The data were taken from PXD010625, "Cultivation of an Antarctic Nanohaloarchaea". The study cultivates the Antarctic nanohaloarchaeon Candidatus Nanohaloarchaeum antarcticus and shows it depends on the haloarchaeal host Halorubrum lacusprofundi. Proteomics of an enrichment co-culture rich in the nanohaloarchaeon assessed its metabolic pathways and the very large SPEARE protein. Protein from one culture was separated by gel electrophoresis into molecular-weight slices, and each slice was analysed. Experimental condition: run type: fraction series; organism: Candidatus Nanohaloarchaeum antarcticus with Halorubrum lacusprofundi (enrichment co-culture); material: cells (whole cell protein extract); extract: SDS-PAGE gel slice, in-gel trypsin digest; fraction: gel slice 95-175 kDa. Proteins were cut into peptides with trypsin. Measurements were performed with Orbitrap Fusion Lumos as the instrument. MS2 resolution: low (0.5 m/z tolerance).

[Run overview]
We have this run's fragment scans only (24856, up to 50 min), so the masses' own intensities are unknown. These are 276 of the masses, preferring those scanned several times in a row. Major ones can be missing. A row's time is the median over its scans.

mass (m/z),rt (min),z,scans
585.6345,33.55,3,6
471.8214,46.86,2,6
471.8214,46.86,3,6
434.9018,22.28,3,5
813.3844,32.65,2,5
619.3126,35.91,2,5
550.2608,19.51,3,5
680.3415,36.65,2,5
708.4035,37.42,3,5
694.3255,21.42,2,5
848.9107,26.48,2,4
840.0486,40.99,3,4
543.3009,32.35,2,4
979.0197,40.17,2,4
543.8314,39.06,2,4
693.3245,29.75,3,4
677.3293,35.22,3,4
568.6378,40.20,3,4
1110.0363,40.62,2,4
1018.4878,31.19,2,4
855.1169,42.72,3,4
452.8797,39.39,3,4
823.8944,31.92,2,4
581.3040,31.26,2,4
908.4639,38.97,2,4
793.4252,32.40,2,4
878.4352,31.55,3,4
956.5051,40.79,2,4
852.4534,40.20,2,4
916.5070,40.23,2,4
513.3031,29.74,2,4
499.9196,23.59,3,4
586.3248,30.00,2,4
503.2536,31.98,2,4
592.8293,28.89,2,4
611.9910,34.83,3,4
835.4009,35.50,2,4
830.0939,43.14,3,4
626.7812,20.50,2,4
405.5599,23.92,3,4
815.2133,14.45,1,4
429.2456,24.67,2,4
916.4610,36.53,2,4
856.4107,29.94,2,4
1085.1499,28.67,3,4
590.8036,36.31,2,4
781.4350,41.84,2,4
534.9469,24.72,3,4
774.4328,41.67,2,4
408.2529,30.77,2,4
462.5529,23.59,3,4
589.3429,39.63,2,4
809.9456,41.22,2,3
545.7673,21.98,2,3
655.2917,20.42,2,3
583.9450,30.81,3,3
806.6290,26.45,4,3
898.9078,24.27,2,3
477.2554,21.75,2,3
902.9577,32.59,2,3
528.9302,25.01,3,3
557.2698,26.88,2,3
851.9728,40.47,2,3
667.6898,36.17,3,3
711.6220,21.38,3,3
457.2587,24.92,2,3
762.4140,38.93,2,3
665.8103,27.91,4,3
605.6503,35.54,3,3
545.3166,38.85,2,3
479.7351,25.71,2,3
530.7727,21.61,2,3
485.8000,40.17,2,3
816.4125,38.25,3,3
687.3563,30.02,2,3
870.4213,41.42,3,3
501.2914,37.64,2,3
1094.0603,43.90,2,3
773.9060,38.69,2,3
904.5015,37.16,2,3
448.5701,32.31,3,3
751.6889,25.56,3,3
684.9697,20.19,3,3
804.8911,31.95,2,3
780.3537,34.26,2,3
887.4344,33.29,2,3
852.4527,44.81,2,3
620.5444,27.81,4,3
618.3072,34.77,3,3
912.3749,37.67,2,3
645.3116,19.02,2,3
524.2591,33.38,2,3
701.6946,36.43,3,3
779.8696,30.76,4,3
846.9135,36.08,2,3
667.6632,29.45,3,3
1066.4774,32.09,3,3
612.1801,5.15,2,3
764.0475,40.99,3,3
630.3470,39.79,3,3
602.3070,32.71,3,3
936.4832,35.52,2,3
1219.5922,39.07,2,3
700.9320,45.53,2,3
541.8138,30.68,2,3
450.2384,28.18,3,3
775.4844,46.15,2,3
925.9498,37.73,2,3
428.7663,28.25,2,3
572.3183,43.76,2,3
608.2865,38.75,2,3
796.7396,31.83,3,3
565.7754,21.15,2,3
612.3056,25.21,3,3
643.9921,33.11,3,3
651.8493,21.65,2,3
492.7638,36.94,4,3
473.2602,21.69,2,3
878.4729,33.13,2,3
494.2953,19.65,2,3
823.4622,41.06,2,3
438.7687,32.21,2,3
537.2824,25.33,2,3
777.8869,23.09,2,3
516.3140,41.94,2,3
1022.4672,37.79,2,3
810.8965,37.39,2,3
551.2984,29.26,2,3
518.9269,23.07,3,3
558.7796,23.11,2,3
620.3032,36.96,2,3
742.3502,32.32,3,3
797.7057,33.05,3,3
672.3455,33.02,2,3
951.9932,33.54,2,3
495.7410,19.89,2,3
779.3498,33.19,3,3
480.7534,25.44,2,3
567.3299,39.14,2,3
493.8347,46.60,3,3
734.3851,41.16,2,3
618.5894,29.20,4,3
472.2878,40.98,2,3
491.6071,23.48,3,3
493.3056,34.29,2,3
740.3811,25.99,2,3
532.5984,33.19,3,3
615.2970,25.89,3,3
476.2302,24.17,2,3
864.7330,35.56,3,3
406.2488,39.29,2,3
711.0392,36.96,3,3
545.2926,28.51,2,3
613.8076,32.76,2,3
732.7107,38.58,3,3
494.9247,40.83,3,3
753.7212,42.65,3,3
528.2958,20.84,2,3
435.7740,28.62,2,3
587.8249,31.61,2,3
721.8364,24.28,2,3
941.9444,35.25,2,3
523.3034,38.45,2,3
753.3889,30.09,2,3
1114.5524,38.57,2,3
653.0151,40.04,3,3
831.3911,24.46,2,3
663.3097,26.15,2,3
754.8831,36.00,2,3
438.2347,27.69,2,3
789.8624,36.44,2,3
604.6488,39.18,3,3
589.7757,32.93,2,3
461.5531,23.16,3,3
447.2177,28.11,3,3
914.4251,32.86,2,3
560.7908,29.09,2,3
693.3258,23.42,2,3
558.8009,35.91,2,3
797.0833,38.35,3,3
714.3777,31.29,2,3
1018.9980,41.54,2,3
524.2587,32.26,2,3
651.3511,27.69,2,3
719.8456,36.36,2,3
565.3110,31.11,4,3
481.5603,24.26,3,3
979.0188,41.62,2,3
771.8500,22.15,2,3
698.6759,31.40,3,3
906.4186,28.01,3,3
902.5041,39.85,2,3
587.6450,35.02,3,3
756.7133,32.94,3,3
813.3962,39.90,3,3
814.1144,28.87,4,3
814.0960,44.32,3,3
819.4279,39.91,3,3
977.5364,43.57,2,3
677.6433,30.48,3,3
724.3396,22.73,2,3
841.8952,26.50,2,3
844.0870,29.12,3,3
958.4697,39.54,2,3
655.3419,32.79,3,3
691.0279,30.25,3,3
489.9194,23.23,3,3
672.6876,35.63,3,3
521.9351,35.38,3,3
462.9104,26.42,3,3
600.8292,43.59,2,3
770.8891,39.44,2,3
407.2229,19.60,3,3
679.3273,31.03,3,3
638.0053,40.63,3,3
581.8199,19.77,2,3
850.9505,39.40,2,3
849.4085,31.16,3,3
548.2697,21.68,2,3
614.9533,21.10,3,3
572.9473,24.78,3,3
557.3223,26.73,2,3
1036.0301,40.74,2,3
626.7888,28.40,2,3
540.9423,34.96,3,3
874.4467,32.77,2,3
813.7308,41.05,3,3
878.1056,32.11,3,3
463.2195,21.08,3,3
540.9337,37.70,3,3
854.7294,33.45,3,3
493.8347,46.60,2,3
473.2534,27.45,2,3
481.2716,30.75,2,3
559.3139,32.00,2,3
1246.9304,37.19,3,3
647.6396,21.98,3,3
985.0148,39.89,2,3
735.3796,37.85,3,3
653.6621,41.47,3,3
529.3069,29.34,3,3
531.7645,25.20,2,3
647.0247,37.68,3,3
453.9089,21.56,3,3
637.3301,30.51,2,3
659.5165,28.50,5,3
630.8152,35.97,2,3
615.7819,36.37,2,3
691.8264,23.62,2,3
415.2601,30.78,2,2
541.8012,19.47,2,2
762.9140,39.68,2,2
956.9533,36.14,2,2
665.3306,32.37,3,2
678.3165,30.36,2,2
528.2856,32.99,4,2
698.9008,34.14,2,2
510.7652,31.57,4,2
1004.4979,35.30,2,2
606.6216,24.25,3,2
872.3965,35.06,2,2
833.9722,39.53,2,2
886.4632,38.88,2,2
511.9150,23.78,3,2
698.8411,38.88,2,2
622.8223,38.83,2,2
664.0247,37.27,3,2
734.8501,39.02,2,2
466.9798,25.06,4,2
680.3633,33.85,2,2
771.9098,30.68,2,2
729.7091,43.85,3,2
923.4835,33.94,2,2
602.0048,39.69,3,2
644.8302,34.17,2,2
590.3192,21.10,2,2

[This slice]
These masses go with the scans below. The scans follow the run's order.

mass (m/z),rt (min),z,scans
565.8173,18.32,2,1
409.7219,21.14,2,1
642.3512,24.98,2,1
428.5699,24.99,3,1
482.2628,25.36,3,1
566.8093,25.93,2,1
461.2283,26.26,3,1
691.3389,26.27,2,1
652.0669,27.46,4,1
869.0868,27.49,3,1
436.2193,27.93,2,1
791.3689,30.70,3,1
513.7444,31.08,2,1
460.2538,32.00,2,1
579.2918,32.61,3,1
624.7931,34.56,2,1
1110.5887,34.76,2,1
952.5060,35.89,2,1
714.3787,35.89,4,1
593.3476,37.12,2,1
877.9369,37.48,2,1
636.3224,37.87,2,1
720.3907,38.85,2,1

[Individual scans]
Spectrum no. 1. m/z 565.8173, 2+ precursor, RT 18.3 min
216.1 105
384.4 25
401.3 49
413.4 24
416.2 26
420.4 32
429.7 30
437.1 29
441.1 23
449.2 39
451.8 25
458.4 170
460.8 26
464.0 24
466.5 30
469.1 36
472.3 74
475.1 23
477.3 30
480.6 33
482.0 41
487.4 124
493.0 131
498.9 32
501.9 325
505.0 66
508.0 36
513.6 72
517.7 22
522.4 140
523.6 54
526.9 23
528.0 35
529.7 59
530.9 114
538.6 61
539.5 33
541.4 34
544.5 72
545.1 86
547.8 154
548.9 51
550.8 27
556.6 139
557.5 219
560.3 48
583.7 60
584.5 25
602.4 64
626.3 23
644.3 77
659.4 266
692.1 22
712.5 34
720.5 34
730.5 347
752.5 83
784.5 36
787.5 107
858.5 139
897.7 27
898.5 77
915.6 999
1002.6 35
Best match: SKGQAGDALRK - 99%
Explained peaks: 915.6: y9, 730.5: y7, 659.4: y6, 458.4: y9^2, 522.4: y10^2, 858.5: y8, 556.6: prec-H2O^2, 493.0: b10^2, 487.4: y4, 216.1: b2, 644.3: b7, 898.5: y9-NH3, 472.3: b5, 602.4: y5, 401.3: b4, 712.5: y7-H2O, 384.4: b4-NH3, 626.3: b7-H2O

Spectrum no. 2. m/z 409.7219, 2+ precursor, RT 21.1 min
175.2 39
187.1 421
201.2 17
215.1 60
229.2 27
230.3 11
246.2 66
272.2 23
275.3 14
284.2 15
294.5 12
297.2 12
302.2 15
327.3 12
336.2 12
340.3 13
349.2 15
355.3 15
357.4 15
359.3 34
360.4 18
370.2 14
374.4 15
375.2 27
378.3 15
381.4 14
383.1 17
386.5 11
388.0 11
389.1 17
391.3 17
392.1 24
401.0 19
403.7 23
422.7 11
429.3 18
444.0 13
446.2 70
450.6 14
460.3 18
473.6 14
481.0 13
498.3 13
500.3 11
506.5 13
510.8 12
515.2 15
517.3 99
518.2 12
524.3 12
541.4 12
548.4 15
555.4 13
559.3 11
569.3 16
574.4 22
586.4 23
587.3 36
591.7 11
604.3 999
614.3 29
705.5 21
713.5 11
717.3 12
Best match: TISAAEAR - 99%
Explained peaks: 604.3: y6, 187.1: a2, 517.3: y5, 446.2: y4, 246.2: y2, 215.1: b2, 175.2: y1, 587.3: y6-NH3, 359.3: y7^2, 229.2: y2-NH3, 375.2: y3, 586.4: y6-H2O, 518.2: y5 M+1

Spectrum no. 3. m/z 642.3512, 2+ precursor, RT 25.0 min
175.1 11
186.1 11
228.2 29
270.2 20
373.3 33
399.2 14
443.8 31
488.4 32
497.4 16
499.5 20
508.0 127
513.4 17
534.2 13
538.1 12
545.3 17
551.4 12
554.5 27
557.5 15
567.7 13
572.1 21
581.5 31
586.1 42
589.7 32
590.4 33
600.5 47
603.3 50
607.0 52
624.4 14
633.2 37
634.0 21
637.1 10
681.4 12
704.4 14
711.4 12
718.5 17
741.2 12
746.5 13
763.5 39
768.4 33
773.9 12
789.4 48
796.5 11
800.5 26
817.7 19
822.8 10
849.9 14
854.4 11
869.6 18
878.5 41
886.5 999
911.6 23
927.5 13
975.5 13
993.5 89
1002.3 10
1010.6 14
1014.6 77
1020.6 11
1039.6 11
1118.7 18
Best match: LGVKPADDDVVR - 99%
Explained peaks: 886.5: y8, 508.0: y9^2, 993.5: b10-NH3, 1014.6: y9, 603.3: y5, 789.4: y7, 586.1: y11^2, 768.4: a8, 373.3: y3, 488.4: y4, 443.8: y8^2, 911.6: b9, 270.2: b3

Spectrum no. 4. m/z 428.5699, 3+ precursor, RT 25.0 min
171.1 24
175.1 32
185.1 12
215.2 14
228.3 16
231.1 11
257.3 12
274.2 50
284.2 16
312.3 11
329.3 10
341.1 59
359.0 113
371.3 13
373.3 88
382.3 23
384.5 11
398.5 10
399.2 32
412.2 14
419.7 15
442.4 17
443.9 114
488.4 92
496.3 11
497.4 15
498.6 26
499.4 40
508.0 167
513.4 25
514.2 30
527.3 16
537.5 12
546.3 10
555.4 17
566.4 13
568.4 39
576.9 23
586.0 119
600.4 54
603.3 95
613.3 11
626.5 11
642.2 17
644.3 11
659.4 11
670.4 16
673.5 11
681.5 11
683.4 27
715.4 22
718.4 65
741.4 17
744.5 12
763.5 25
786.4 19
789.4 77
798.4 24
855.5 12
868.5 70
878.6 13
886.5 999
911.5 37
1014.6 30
Same neutral mass as scan 3, at another charge and at about the same time. Shared peaks include scan 3's y4, y5, y7, y8, y8^2, y9, y9^2 and y11^2.
Best match: LGVKPADDDVVR - 99%
Explained peaks: 886.5: y8, 508.0: y9^2, 586.0: y11^2, 443.9: y8^2, 603.3: y5, 488.4: y4, 373.3: y3, 789.4: y7, 868.5: y8-H2O, 718.4: y6, 274.2: y2, 911.5: b9, 175.1: y1, 1014.6: y9, 171.1: b2, 576.9: y11-H2O^2

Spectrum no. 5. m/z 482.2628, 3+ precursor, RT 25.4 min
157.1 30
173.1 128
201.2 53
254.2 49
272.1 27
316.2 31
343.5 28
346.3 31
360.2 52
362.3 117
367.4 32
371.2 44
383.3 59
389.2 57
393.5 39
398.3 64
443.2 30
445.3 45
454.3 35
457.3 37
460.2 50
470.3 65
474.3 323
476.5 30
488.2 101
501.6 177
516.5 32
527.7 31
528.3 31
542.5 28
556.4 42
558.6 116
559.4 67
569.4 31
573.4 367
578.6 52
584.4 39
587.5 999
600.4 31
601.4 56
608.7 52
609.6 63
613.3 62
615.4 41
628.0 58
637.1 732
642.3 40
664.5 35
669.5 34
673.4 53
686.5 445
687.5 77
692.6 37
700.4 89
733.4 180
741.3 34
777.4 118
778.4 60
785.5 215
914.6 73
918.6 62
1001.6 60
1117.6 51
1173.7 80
Best match: ATVGDSEVLVGNRK - 99%
Explained peaks: 587.5: y11^2, 637.1: y12^2, 686.5: y6, 573.4: y5, 474.3: y4, 785.5: y7, 501.6: y9^2, 173.1: b2, 558.6: y10^2, 1173.7: y11, 914.6: y8, 1001.6: y9, 254.2: b3-H2O, 556.4: y5-NH3, 642.3: b7-H2O, 393.5: y7^2, 457.3: y4-NH3, 741.3: b8-H2O, 272.1: b3

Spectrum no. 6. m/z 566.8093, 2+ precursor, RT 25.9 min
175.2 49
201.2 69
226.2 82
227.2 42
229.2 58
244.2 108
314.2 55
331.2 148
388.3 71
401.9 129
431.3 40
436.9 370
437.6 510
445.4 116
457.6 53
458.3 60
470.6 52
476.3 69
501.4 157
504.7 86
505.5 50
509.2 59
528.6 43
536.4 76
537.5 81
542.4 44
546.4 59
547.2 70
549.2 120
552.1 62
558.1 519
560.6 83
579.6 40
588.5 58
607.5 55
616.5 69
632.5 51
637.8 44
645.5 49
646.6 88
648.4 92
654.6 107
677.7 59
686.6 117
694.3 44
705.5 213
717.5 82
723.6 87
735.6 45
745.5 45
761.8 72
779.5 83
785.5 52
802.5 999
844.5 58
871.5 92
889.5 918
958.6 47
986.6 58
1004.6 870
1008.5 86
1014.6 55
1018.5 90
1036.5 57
Best match: KDSPGFIVNR - 99%
Explained peaks: 802.5: y7, 889.5: y8, 1004.6: y9, 558.1: prec-H2O^2, 705.5: y6, 501.4: y4, 331.2: b3, 401.9: y7^2, 445.4: y8^2, 244.2: b2, 871.5: y8-H2O, 648.4: y5, 717.5: a7, 226.2: b2-H2O, 388.3: y3, 844.5: b8, 986.6: y9-H2O, 314.2: b3-NH3, 785.5: y7-NH3, 632.5: b6, 175.2: y1, 958.6: b9, 745.5: b7

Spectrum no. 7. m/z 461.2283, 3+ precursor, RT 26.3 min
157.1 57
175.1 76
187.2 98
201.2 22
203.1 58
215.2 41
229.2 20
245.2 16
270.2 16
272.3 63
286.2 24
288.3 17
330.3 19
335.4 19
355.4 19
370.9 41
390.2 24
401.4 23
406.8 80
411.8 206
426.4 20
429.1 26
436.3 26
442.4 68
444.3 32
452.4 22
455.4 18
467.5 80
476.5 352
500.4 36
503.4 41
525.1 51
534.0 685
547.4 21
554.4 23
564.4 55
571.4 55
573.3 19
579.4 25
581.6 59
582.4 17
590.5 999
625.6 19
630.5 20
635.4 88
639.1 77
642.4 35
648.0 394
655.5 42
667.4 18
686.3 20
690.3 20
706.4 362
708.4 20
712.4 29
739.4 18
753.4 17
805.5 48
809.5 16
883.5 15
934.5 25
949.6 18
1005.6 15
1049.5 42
Best match: SDLDEYRLQSR - 99%
Explained peaks: 590.5: y9^2, 534.0: y8^2, 648.0: y10^2, 476.5: y7^2, 411.8: y6^2, 203.1: b2, 157.1: y1-H2O, 503.4: y4, 390.2: y3

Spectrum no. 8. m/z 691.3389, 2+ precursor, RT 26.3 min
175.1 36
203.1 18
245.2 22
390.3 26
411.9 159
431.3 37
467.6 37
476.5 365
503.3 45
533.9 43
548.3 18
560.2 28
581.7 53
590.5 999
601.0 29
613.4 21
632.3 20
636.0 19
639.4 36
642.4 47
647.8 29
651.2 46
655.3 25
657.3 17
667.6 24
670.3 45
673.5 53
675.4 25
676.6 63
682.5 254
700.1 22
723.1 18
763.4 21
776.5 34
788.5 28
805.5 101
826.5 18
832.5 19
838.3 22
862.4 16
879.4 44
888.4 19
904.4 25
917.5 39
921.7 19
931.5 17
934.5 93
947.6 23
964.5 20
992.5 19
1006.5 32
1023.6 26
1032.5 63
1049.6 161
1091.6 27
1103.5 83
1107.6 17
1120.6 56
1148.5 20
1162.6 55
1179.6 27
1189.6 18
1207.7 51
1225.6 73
Same neutral mass as scan 7, at another charge and at about the same time. The peaks in common include that scan's y3, y4, y6^2, y7^2, y8^2 and y9^2.
Best match: SDLDEYRLQSR - 99%
Explained peaks: 590.5: y9^2, 476.5: y7^2, 682.5: prec-H2O^2, 1049.6: y8-NH3, 411.9: y6^2, 805.5: y6-NH3, 934.5: y7-NH3, 1103.5: b9-NH3, 1120.6: b9, 1162.6: y9-NH3, 1207.7: b10, 642.4: y5-NH3, 503.3: y4, 879.4: b7, 533.9: y8^2, 431.3: b4, 560.2: b5, 390.3: y3, 245.2: y2-NH3, 992.5: b8, 1189.6: b10-H2O, 862.4: b7-NH3

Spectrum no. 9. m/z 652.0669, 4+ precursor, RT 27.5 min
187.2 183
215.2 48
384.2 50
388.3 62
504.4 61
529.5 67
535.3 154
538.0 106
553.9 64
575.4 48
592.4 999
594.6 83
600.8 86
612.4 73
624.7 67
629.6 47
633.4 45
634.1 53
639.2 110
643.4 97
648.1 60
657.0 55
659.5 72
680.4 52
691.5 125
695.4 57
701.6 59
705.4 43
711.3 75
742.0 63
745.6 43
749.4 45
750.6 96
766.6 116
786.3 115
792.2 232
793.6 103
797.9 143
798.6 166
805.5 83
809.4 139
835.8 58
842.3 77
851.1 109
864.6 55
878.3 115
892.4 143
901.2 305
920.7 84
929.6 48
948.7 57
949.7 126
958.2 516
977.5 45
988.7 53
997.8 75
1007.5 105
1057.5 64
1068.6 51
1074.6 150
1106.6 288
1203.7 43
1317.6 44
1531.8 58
Best match: TIEMHHEEVPKAEPGDNVGFNVR - 99%
Explained peaks: 592.4: y5, 958.2: b17^2, 901.2: b16^2, 1106.6: b9, 187.2: a2, 535.3: y4, 1074.6: y10, 892.4: b16-NH3^2 or b16-H2O^2, 797.9: y21^3, 691.5: y6, 766.6: b13^2, 639.2: b17^3, 538.0: y10^2 or b14-H2O^3, 1007.5: b8, 750.6: y14^2, 920.7: y17-NH3^2 or y8, 805.5: y7, 997.8: y18^2, 612.4: b5, 553.9: b9^2, 388.3: y3, 504.4: b8^2, 1531.8: b13, 864.6: y16^2, 988.7: y18-H2O^2, 215.2: b2, 575.4: y5-NH3, 749.4: b6, 977.5: y9

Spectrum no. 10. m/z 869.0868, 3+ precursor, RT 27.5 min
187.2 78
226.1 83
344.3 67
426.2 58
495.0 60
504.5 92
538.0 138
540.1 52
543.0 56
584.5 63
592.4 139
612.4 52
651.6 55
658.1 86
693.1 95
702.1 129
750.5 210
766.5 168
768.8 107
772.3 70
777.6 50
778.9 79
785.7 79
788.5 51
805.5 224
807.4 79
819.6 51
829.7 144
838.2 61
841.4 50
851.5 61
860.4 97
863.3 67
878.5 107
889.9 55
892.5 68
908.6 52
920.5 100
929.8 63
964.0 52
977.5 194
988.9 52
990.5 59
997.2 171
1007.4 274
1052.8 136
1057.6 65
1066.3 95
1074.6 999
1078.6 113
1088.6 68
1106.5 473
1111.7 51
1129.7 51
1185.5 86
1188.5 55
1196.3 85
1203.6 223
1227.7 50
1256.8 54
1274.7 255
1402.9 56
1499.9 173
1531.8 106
The same neutral mass as scan 9, in a different charge state and at about the same time. Shared peaks include that scan's b9, b13, b13^2, y5, y7, y9, y10 and y14^2.
Best match: TIEMHHEEVPKAEPGDNVGFNVR - 99%
Explained peaks: 1074.6: y10, 1106.5: b9, 1007.4: b8, 1274.7: y12, 805.5: y7, 1203.6: y11 or b10, 750.5: y14^2, 977.5: y9, 1499.9: y14, 766.5: b13^2, 592.4: y5, 702.1: y13^2 or b12^2, 1078.6: a9, 878.5: b7, 1531.8: b13, 920.5: y8, 860.4: b7-H2O, 693.1: b12-H2O^2 or y13-H2O^2, 1066.3: y19^2, 504.5: b8^2, 1196.3: y21^2, 187.2: a2, 863.3: prec-H2O^3, 344.3: b3, 612.4: b5, 788.5: y7-NH3

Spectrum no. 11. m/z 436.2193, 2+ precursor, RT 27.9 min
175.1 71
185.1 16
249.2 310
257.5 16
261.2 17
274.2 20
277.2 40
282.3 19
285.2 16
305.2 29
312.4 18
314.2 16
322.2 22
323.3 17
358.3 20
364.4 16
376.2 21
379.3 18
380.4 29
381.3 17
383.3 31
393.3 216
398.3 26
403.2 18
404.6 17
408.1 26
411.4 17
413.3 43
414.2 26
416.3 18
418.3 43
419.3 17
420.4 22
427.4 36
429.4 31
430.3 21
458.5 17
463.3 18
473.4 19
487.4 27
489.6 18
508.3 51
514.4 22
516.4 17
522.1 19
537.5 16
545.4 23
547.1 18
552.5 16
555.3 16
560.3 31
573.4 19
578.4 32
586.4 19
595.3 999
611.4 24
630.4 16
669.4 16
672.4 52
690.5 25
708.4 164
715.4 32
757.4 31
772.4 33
Best match: YISDAFR - 98%
Explained peaks: 595.3: y5, 249.2: a2, 393.3: y3, 708.4: y6, 175.1: y1, 508.3: y4, 277.2: b2, 578.4: y5-NH3, 305.2: y2-NH3, 322.2: y2, 376.2: y3-NH3

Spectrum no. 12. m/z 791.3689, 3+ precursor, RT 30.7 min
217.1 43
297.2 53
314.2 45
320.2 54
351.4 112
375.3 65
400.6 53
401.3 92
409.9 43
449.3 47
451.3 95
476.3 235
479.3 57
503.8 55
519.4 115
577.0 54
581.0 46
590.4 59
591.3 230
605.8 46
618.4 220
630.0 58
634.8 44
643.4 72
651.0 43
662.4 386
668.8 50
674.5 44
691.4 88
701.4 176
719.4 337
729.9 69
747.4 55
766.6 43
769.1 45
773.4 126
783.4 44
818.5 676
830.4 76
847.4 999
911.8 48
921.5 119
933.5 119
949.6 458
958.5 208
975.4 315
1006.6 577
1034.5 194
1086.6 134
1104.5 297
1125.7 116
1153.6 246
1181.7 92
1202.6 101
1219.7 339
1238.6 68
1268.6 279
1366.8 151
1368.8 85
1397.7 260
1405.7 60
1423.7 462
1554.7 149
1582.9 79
Best match: RYGAAVTVMGFDEQGQADTAER - 99%
Explained peaks: 847.4: y8, 818.5: b8, 1006.6: b10, 1423.7: y13, 662.4: y6, 1219.7: y11, 719.4: b7, 975.4: y9, 1104.5: y10, 1268.6: b12, 1397.7: b13, 1153.6: b11, 476.3: y4, 591.3: y5, 618.4: b6, 958.5: y9-NH3, 701.4: b7-H2O, 1366.8: y12, 1554.7: y14, 1086.6: y10-H2O, 773.4: y7-NH3, 519.4: b5, 351.4: b7-H2O^2, 1202.6: y11-NH3, 1582.9: b15, 830.4: y8-NH3, 375.3: y3, 1405.7: y13-H2O, 590.4: a6, 503.8: b10^2, 320.2: b2, 634.8: b12^2, 409.9: b8^2

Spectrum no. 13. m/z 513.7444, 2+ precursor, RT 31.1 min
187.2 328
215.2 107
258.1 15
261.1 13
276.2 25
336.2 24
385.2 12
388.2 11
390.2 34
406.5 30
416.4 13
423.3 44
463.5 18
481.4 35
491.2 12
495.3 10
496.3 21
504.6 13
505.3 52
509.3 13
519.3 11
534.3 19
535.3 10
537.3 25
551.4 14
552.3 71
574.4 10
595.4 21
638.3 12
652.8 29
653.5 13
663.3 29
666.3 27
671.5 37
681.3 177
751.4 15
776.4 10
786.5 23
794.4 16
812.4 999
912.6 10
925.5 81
Best match: TLMEEFEK - 99%
Explained peaks: 812.4: y6, 187.2: a2, 681.3: y5, 215.2: b2, 925.5: y7, 552.3: y4, 423.3: y3, 663.3: y5-H2O, 276.2: y2

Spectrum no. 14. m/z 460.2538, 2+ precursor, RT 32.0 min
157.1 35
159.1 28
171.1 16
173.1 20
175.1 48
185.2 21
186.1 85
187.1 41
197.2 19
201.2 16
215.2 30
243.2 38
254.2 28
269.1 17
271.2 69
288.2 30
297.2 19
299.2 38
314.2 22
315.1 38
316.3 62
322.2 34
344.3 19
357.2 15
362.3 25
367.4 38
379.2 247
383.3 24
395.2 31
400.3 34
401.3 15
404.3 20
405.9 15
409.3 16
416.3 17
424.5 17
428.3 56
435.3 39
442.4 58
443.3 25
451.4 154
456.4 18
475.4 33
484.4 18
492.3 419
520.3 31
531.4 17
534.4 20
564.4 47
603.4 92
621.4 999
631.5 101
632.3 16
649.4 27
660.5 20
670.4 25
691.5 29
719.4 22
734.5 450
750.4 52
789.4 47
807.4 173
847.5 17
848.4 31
Best match: GGALEIGFR - 99%
Explained peaks: 621.4: y5, 734.5: y6, 492.3: y4, 379.2: y3, 451.4: prec-H2O^2, 603.4: y5-H2O, 186.1: b3, 271.2: a4, 428.3: b5, 175.1: y1, 299.2: b4, 157.1: y1-H2O, 322.2: y2, 475.4: y4-NH3, 362.3: y3-NH3

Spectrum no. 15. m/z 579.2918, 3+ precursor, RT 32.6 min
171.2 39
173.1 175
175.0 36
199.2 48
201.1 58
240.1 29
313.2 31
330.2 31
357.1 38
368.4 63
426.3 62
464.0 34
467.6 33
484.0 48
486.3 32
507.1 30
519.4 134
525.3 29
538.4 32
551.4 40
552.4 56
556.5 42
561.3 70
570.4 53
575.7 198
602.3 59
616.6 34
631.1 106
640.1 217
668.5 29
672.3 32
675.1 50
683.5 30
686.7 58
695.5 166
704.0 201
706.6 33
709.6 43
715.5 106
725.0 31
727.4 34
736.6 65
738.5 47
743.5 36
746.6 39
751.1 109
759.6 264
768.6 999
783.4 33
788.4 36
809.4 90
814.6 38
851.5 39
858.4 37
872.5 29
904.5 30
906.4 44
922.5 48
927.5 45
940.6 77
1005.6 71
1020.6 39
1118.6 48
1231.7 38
Best match: SIEQQLADDYIERR - 99%
Explained peaks: 768.6: y12^2, 759.6: y12-H2O^2, 640.1: y10^2, 704.0: y11^2, 575.7: y9^2, 173.1: a2, 519.4: y8^2, 631.1: y10-H2O^2 or y10-NH3^2, 736.6: y5, 201.1: b2, 484.0: y7^2, 851.5: y6, 175.0: y1, 330.2: b3

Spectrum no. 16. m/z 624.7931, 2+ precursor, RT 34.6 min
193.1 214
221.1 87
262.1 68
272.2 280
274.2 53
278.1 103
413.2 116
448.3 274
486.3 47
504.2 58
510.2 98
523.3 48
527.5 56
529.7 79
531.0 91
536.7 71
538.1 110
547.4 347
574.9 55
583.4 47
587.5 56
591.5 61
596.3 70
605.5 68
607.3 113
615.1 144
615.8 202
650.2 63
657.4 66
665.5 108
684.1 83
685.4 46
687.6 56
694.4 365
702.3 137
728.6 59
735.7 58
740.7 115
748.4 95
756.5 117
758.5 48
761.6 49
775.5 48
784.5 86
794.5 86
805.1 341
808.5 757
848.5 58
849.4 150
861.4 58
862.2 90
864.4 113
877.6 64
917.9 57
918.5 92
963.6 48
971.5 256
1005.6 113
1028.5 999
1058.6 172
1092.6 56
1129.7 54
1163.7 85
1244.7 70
Best match: GYGYNFVWSR - 99%
Explained peaks: 1028.5: y8, 808.5: y6, 694.4: y5, 547.4: y4, 448.3: y3, 971.5: y7, 193.1: a2, 615.8: prec-H2O^2, 702.3: b6, 413.2: a4, 538.1: b5-NH3, 278.1: b3, 221.1: b2, 784.5: b7-NH3, 596.3: y9^2, 262.1: y2, 486.3: y7^2, 685.4: b6-NH3

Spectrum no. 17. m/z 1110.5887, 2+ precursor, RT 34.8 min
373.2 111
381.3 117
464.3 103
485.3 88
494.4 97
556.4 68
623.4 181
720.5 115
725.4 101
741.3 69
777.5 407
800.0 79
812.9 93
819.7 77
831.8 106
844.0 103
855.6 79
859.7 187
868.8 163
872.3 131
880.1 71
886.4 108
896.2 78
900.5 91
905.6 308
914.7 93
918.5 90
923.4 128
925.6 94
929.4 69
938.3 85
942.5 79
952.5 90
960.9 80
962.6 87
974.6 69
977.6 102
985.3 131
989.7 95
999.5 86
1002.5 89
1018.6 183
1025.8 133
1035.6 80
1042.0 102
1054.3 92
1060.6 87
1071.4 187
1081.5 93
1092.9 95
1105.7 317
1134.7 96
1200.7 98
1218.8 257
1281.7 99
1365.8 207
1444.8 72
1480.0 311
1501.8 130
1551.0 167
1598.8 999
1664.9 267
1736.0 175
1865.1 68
Best match: AVANEANANFISIKGPE[Methyl]VFSK - 75%; or AVANEANANFISIKGPEVFSK[Methyl] - 5%
Too few site-determining ions to place the modification firmly.
Explained peaks for the leading candidate: 777.5: y7, 1105.7: y10, 1480.0: y13, 905.6: y8, 1664.9: y15, 1218.8: y11, 1365.8: y12, 859.7: y16-H2O^2, 1018.6: y9, 623.4: y5, 1736.0: y16, 1551.0: y14, 868.8: y16^2, 1025.8: y19^2, 381.3: y3, 720.5: y6, 1200.7: y11-H2O, 1002.5: b10, 485.3: b5, 855.6: b9, 974.6: a10, 741.3: b8, 1865.1: y17, 556.4: b6

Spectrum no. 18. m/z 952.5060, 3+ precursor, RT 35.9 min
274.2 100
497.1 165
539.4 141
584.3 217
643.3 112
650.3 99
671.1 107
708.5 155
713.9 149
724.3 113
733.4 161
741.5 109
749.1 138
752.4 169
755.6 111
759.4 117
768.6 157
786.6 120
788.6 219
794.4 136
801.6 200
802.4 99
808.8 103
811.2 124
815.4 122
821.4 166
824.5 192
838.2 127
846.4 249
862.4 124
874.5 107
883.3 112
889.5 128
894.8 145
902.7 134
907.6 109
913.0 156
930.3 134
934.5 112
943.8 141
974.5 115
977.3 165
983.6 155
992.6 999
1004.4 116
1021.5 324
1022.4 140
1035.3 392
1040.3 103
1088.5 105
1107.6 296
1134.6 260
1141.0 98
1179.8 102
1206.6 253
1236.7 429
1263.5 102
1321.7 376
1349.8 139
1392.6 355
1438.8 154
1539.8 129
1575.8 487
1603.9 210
Best match: KETTVNLPFITATDSGPVHLEQSITR selected as M+1 - 90%
Explained peaks: 1236.7: y11, 1035.3: y19^2, 846.4: y7, 733.4: y6, 913.0: y17^2, 983.6: y8, 1438.8: y13, 1539.8: y14, 786.6: b7, 883.3: b8, 1179.8: y10

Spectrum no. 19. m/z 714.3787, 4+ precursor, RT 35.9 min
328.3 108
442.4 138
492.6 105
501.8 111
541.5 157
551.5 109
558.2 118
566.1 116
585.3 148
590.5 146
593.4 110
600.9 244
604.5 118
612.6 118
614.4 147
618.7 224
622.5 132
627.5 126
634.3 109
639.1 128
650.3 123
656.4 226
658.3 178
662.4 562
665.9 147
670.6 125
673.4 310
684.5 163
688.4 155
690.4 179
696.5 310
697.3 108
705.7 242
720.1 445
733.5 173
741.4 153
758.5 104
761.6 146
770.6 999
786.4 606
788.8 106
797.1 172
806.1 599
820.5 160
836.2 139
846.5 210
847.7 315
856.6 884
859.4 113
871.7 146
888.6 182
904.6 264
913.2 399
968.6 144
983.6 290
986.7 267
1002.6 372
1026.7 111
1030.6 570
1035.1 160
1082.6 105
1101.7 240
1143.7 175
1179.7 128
Best match: KETTVNLPFITATDSGPVHLEQSITR - 99%
Explained peaks: 770.6: y14^2, 856.6: y16^2, 786.4: b7, 806.1: y15^2, 1030.6: b9, 662.4: y12^2, 720.1: y13^2, 913.2: y17^2, 1002.6: a9, 673.4: b6, 983.6: y8, 986.7: y18^2, 656.4: b6-NH3, 846.5: y7, 658.3: y18^3 or b12^2, 1143.7: b10, 733.5: y6, 1035.1: y19^2, 590.5: y10^2, 1179.7: y10, 604.5: y5, 492.6: y8^2, 1082.6: y9

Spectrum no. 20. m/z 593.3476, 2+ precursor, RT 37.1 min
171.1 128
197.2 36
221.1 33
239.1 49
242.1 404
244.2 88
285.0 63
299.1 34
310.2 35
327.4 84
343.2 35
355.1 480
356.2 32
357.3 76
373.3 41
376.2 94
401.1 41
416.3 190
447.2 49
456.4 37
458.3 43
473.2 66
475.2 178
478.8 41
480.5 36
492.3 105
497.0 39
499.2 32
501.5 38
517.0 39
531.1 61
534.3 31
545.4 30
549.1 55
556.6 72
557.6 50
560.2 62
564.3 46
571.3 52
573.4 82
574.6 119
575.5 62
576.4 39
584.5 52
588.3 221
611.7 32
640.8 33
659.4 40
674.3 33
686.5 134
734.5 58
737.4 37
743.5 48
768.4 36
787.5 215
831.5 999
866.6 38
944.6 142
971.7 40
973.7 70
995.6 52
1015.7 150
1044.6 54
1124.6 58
Best match: GLALPYDVLPK - 99%
Explained peaks: 831.5: y7, 355.1: b4, 242.1: b3, 416.3: y7^2, 1015.7: y9, 944.6: y8, 171.1: b2, 244.2: y2, 327.4: a4, 357.3: y3, 734.5: y6, 571.3: y5, 584.5: prec-H2O^2, 456.4: y4, 356.2: b4 M+1

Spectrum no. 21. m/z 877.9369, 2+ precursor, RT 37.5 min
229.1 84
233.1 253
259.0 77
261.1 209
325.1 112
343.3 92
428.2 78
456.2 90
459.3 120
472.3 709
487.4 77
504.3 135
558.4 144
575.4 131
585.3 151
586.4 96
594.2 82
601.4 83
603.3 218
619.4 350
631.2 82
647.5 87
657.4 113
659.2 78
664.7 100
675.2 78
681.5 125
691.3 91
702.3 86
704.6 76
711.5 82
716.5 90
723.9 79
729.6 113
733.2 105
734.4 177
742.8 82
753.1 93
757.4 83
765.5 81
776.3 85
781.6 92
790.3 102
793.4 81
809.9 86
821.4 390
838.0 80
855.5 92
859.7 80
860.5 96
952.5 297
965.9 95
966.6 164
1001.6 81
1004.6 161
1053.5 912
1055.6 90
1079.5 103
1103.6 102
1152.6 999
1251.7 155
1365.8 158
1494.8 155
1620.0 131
Best match: FLENVVTMSDFPVEK - 99%
Explained peaks: 1152.6: y10, 1053.5: y9, 472.3: y4, 821.4: y7, 619.4: y5, 952.5: y8, 233.1: a2, 603.3: b5, 261.1: b2, 734.4: y6, 1004.6: b9-NH3, 1365.8: y12, 1494.8: y13, 1251.7: y11, 585.3: b5-H2O, 504.3: b4, 575.4: a5, 702.3: b6, 601.4: y5-H2O, 259.0: y2-NH3, 487.4: b4-NH3

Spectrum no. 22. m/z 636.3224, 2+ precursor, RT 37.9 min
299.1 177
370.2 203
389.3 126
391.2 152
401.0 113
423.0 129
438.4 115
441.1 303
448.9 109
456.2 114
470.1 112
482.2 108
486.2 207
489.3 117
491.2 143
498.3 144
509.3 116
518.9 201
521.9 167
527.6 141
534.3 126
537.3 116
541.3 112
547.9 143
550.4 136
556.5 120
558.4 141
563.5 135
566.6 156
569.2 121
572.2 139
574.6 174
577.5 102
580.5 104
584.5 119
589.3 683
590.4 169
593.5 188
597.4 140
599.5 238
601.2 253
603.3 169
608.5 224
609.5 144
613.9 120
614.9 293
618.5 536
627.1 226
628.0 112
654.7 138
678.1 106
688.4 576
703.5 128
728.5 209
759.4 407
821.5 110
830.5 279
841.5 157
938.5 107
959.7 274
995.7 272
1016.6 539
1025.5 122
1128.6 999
Best match: no reliable match

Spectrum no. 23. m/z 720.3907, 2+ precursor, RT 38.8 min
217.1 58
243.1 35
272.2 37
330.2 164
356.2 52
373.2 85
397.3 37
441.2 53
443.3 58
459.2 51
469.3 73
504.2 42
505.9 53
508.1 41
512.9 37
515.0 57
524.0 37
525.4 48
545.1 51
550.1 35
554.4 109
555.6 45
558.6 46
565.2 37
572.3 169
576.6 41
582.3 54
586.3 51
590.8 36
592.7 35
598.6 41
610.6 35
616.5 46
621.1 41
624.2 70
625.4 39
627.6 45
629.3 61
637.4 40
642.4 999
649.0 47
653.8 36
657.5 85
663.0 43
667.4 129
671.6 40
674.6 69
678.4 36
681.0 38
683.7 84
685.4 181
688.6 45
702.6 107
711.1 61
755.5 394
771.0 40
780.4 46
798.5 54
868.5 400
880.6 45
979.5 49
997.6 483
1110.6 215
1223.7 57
Best match: TDLLELLPGDTPR - 99%
Explained peaks: 642.4: y6, 997.6: y9, 868.5: y8, 755.5: y7, 1110.6: y10, 685.4: b6, 572.3: b5, 330.2: b3, 667.4: b6-H2O, 554.4: b5-H2O, 373.2: y3, 217.1: b2, 443.3: b4, 1223.7: y11, 798.5: b7, 356.2: y3-NH3, 979.5: y9-H2O, 780.4: b7-H2O, 555.6: b5-H2O M+1, 272.2: y2

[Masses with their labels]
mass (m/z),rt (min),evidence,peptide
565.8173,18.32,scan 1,SKGQAGDALRK
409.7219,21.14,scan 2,TISAAEAR
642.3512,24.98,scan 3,LGVKPADDDVVR
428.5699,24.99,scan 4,LGVKPADDDVVR
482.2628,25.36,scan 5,ATVGDSEVLVGNRK
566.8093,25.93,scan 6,KDSPGFIVNR
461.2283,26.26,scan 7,SDLDEYRLQSR
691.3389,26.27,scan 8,SDLDEYRLQSR
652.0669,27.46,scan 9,TIEMHHEEVPKAEPGDNVGFNVR
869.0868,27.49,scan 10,TIEMHHEEVPKAEPGDNVGFNVR
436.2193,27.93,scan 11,YISDAFR
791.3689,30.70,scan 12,RYGAAVTVMGFDEQGQADTAER
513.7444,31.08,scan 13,TLMEEFEK
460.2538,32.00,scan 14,GGALEIGFR
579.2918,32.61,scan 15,SIEQQLADDYIERR
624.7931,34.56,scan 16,GYGYNFVWSR
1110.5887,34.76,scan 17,AVANEANANFISIKGPE[Methyl]VFSK (uncertain)
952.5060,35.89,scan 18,KETTVNLPFITATDSGPVHLEQSITR selected as M+1
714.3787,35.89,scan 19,KETTVNLPFITATDSGPVHLEQSITR
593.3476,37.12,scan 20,GLALPYDVLPK
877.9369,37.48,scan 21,FLENVVTMSDFPVEK
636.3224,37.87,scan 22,unlabelled
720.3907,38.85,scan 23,TDLLELLPGDTPR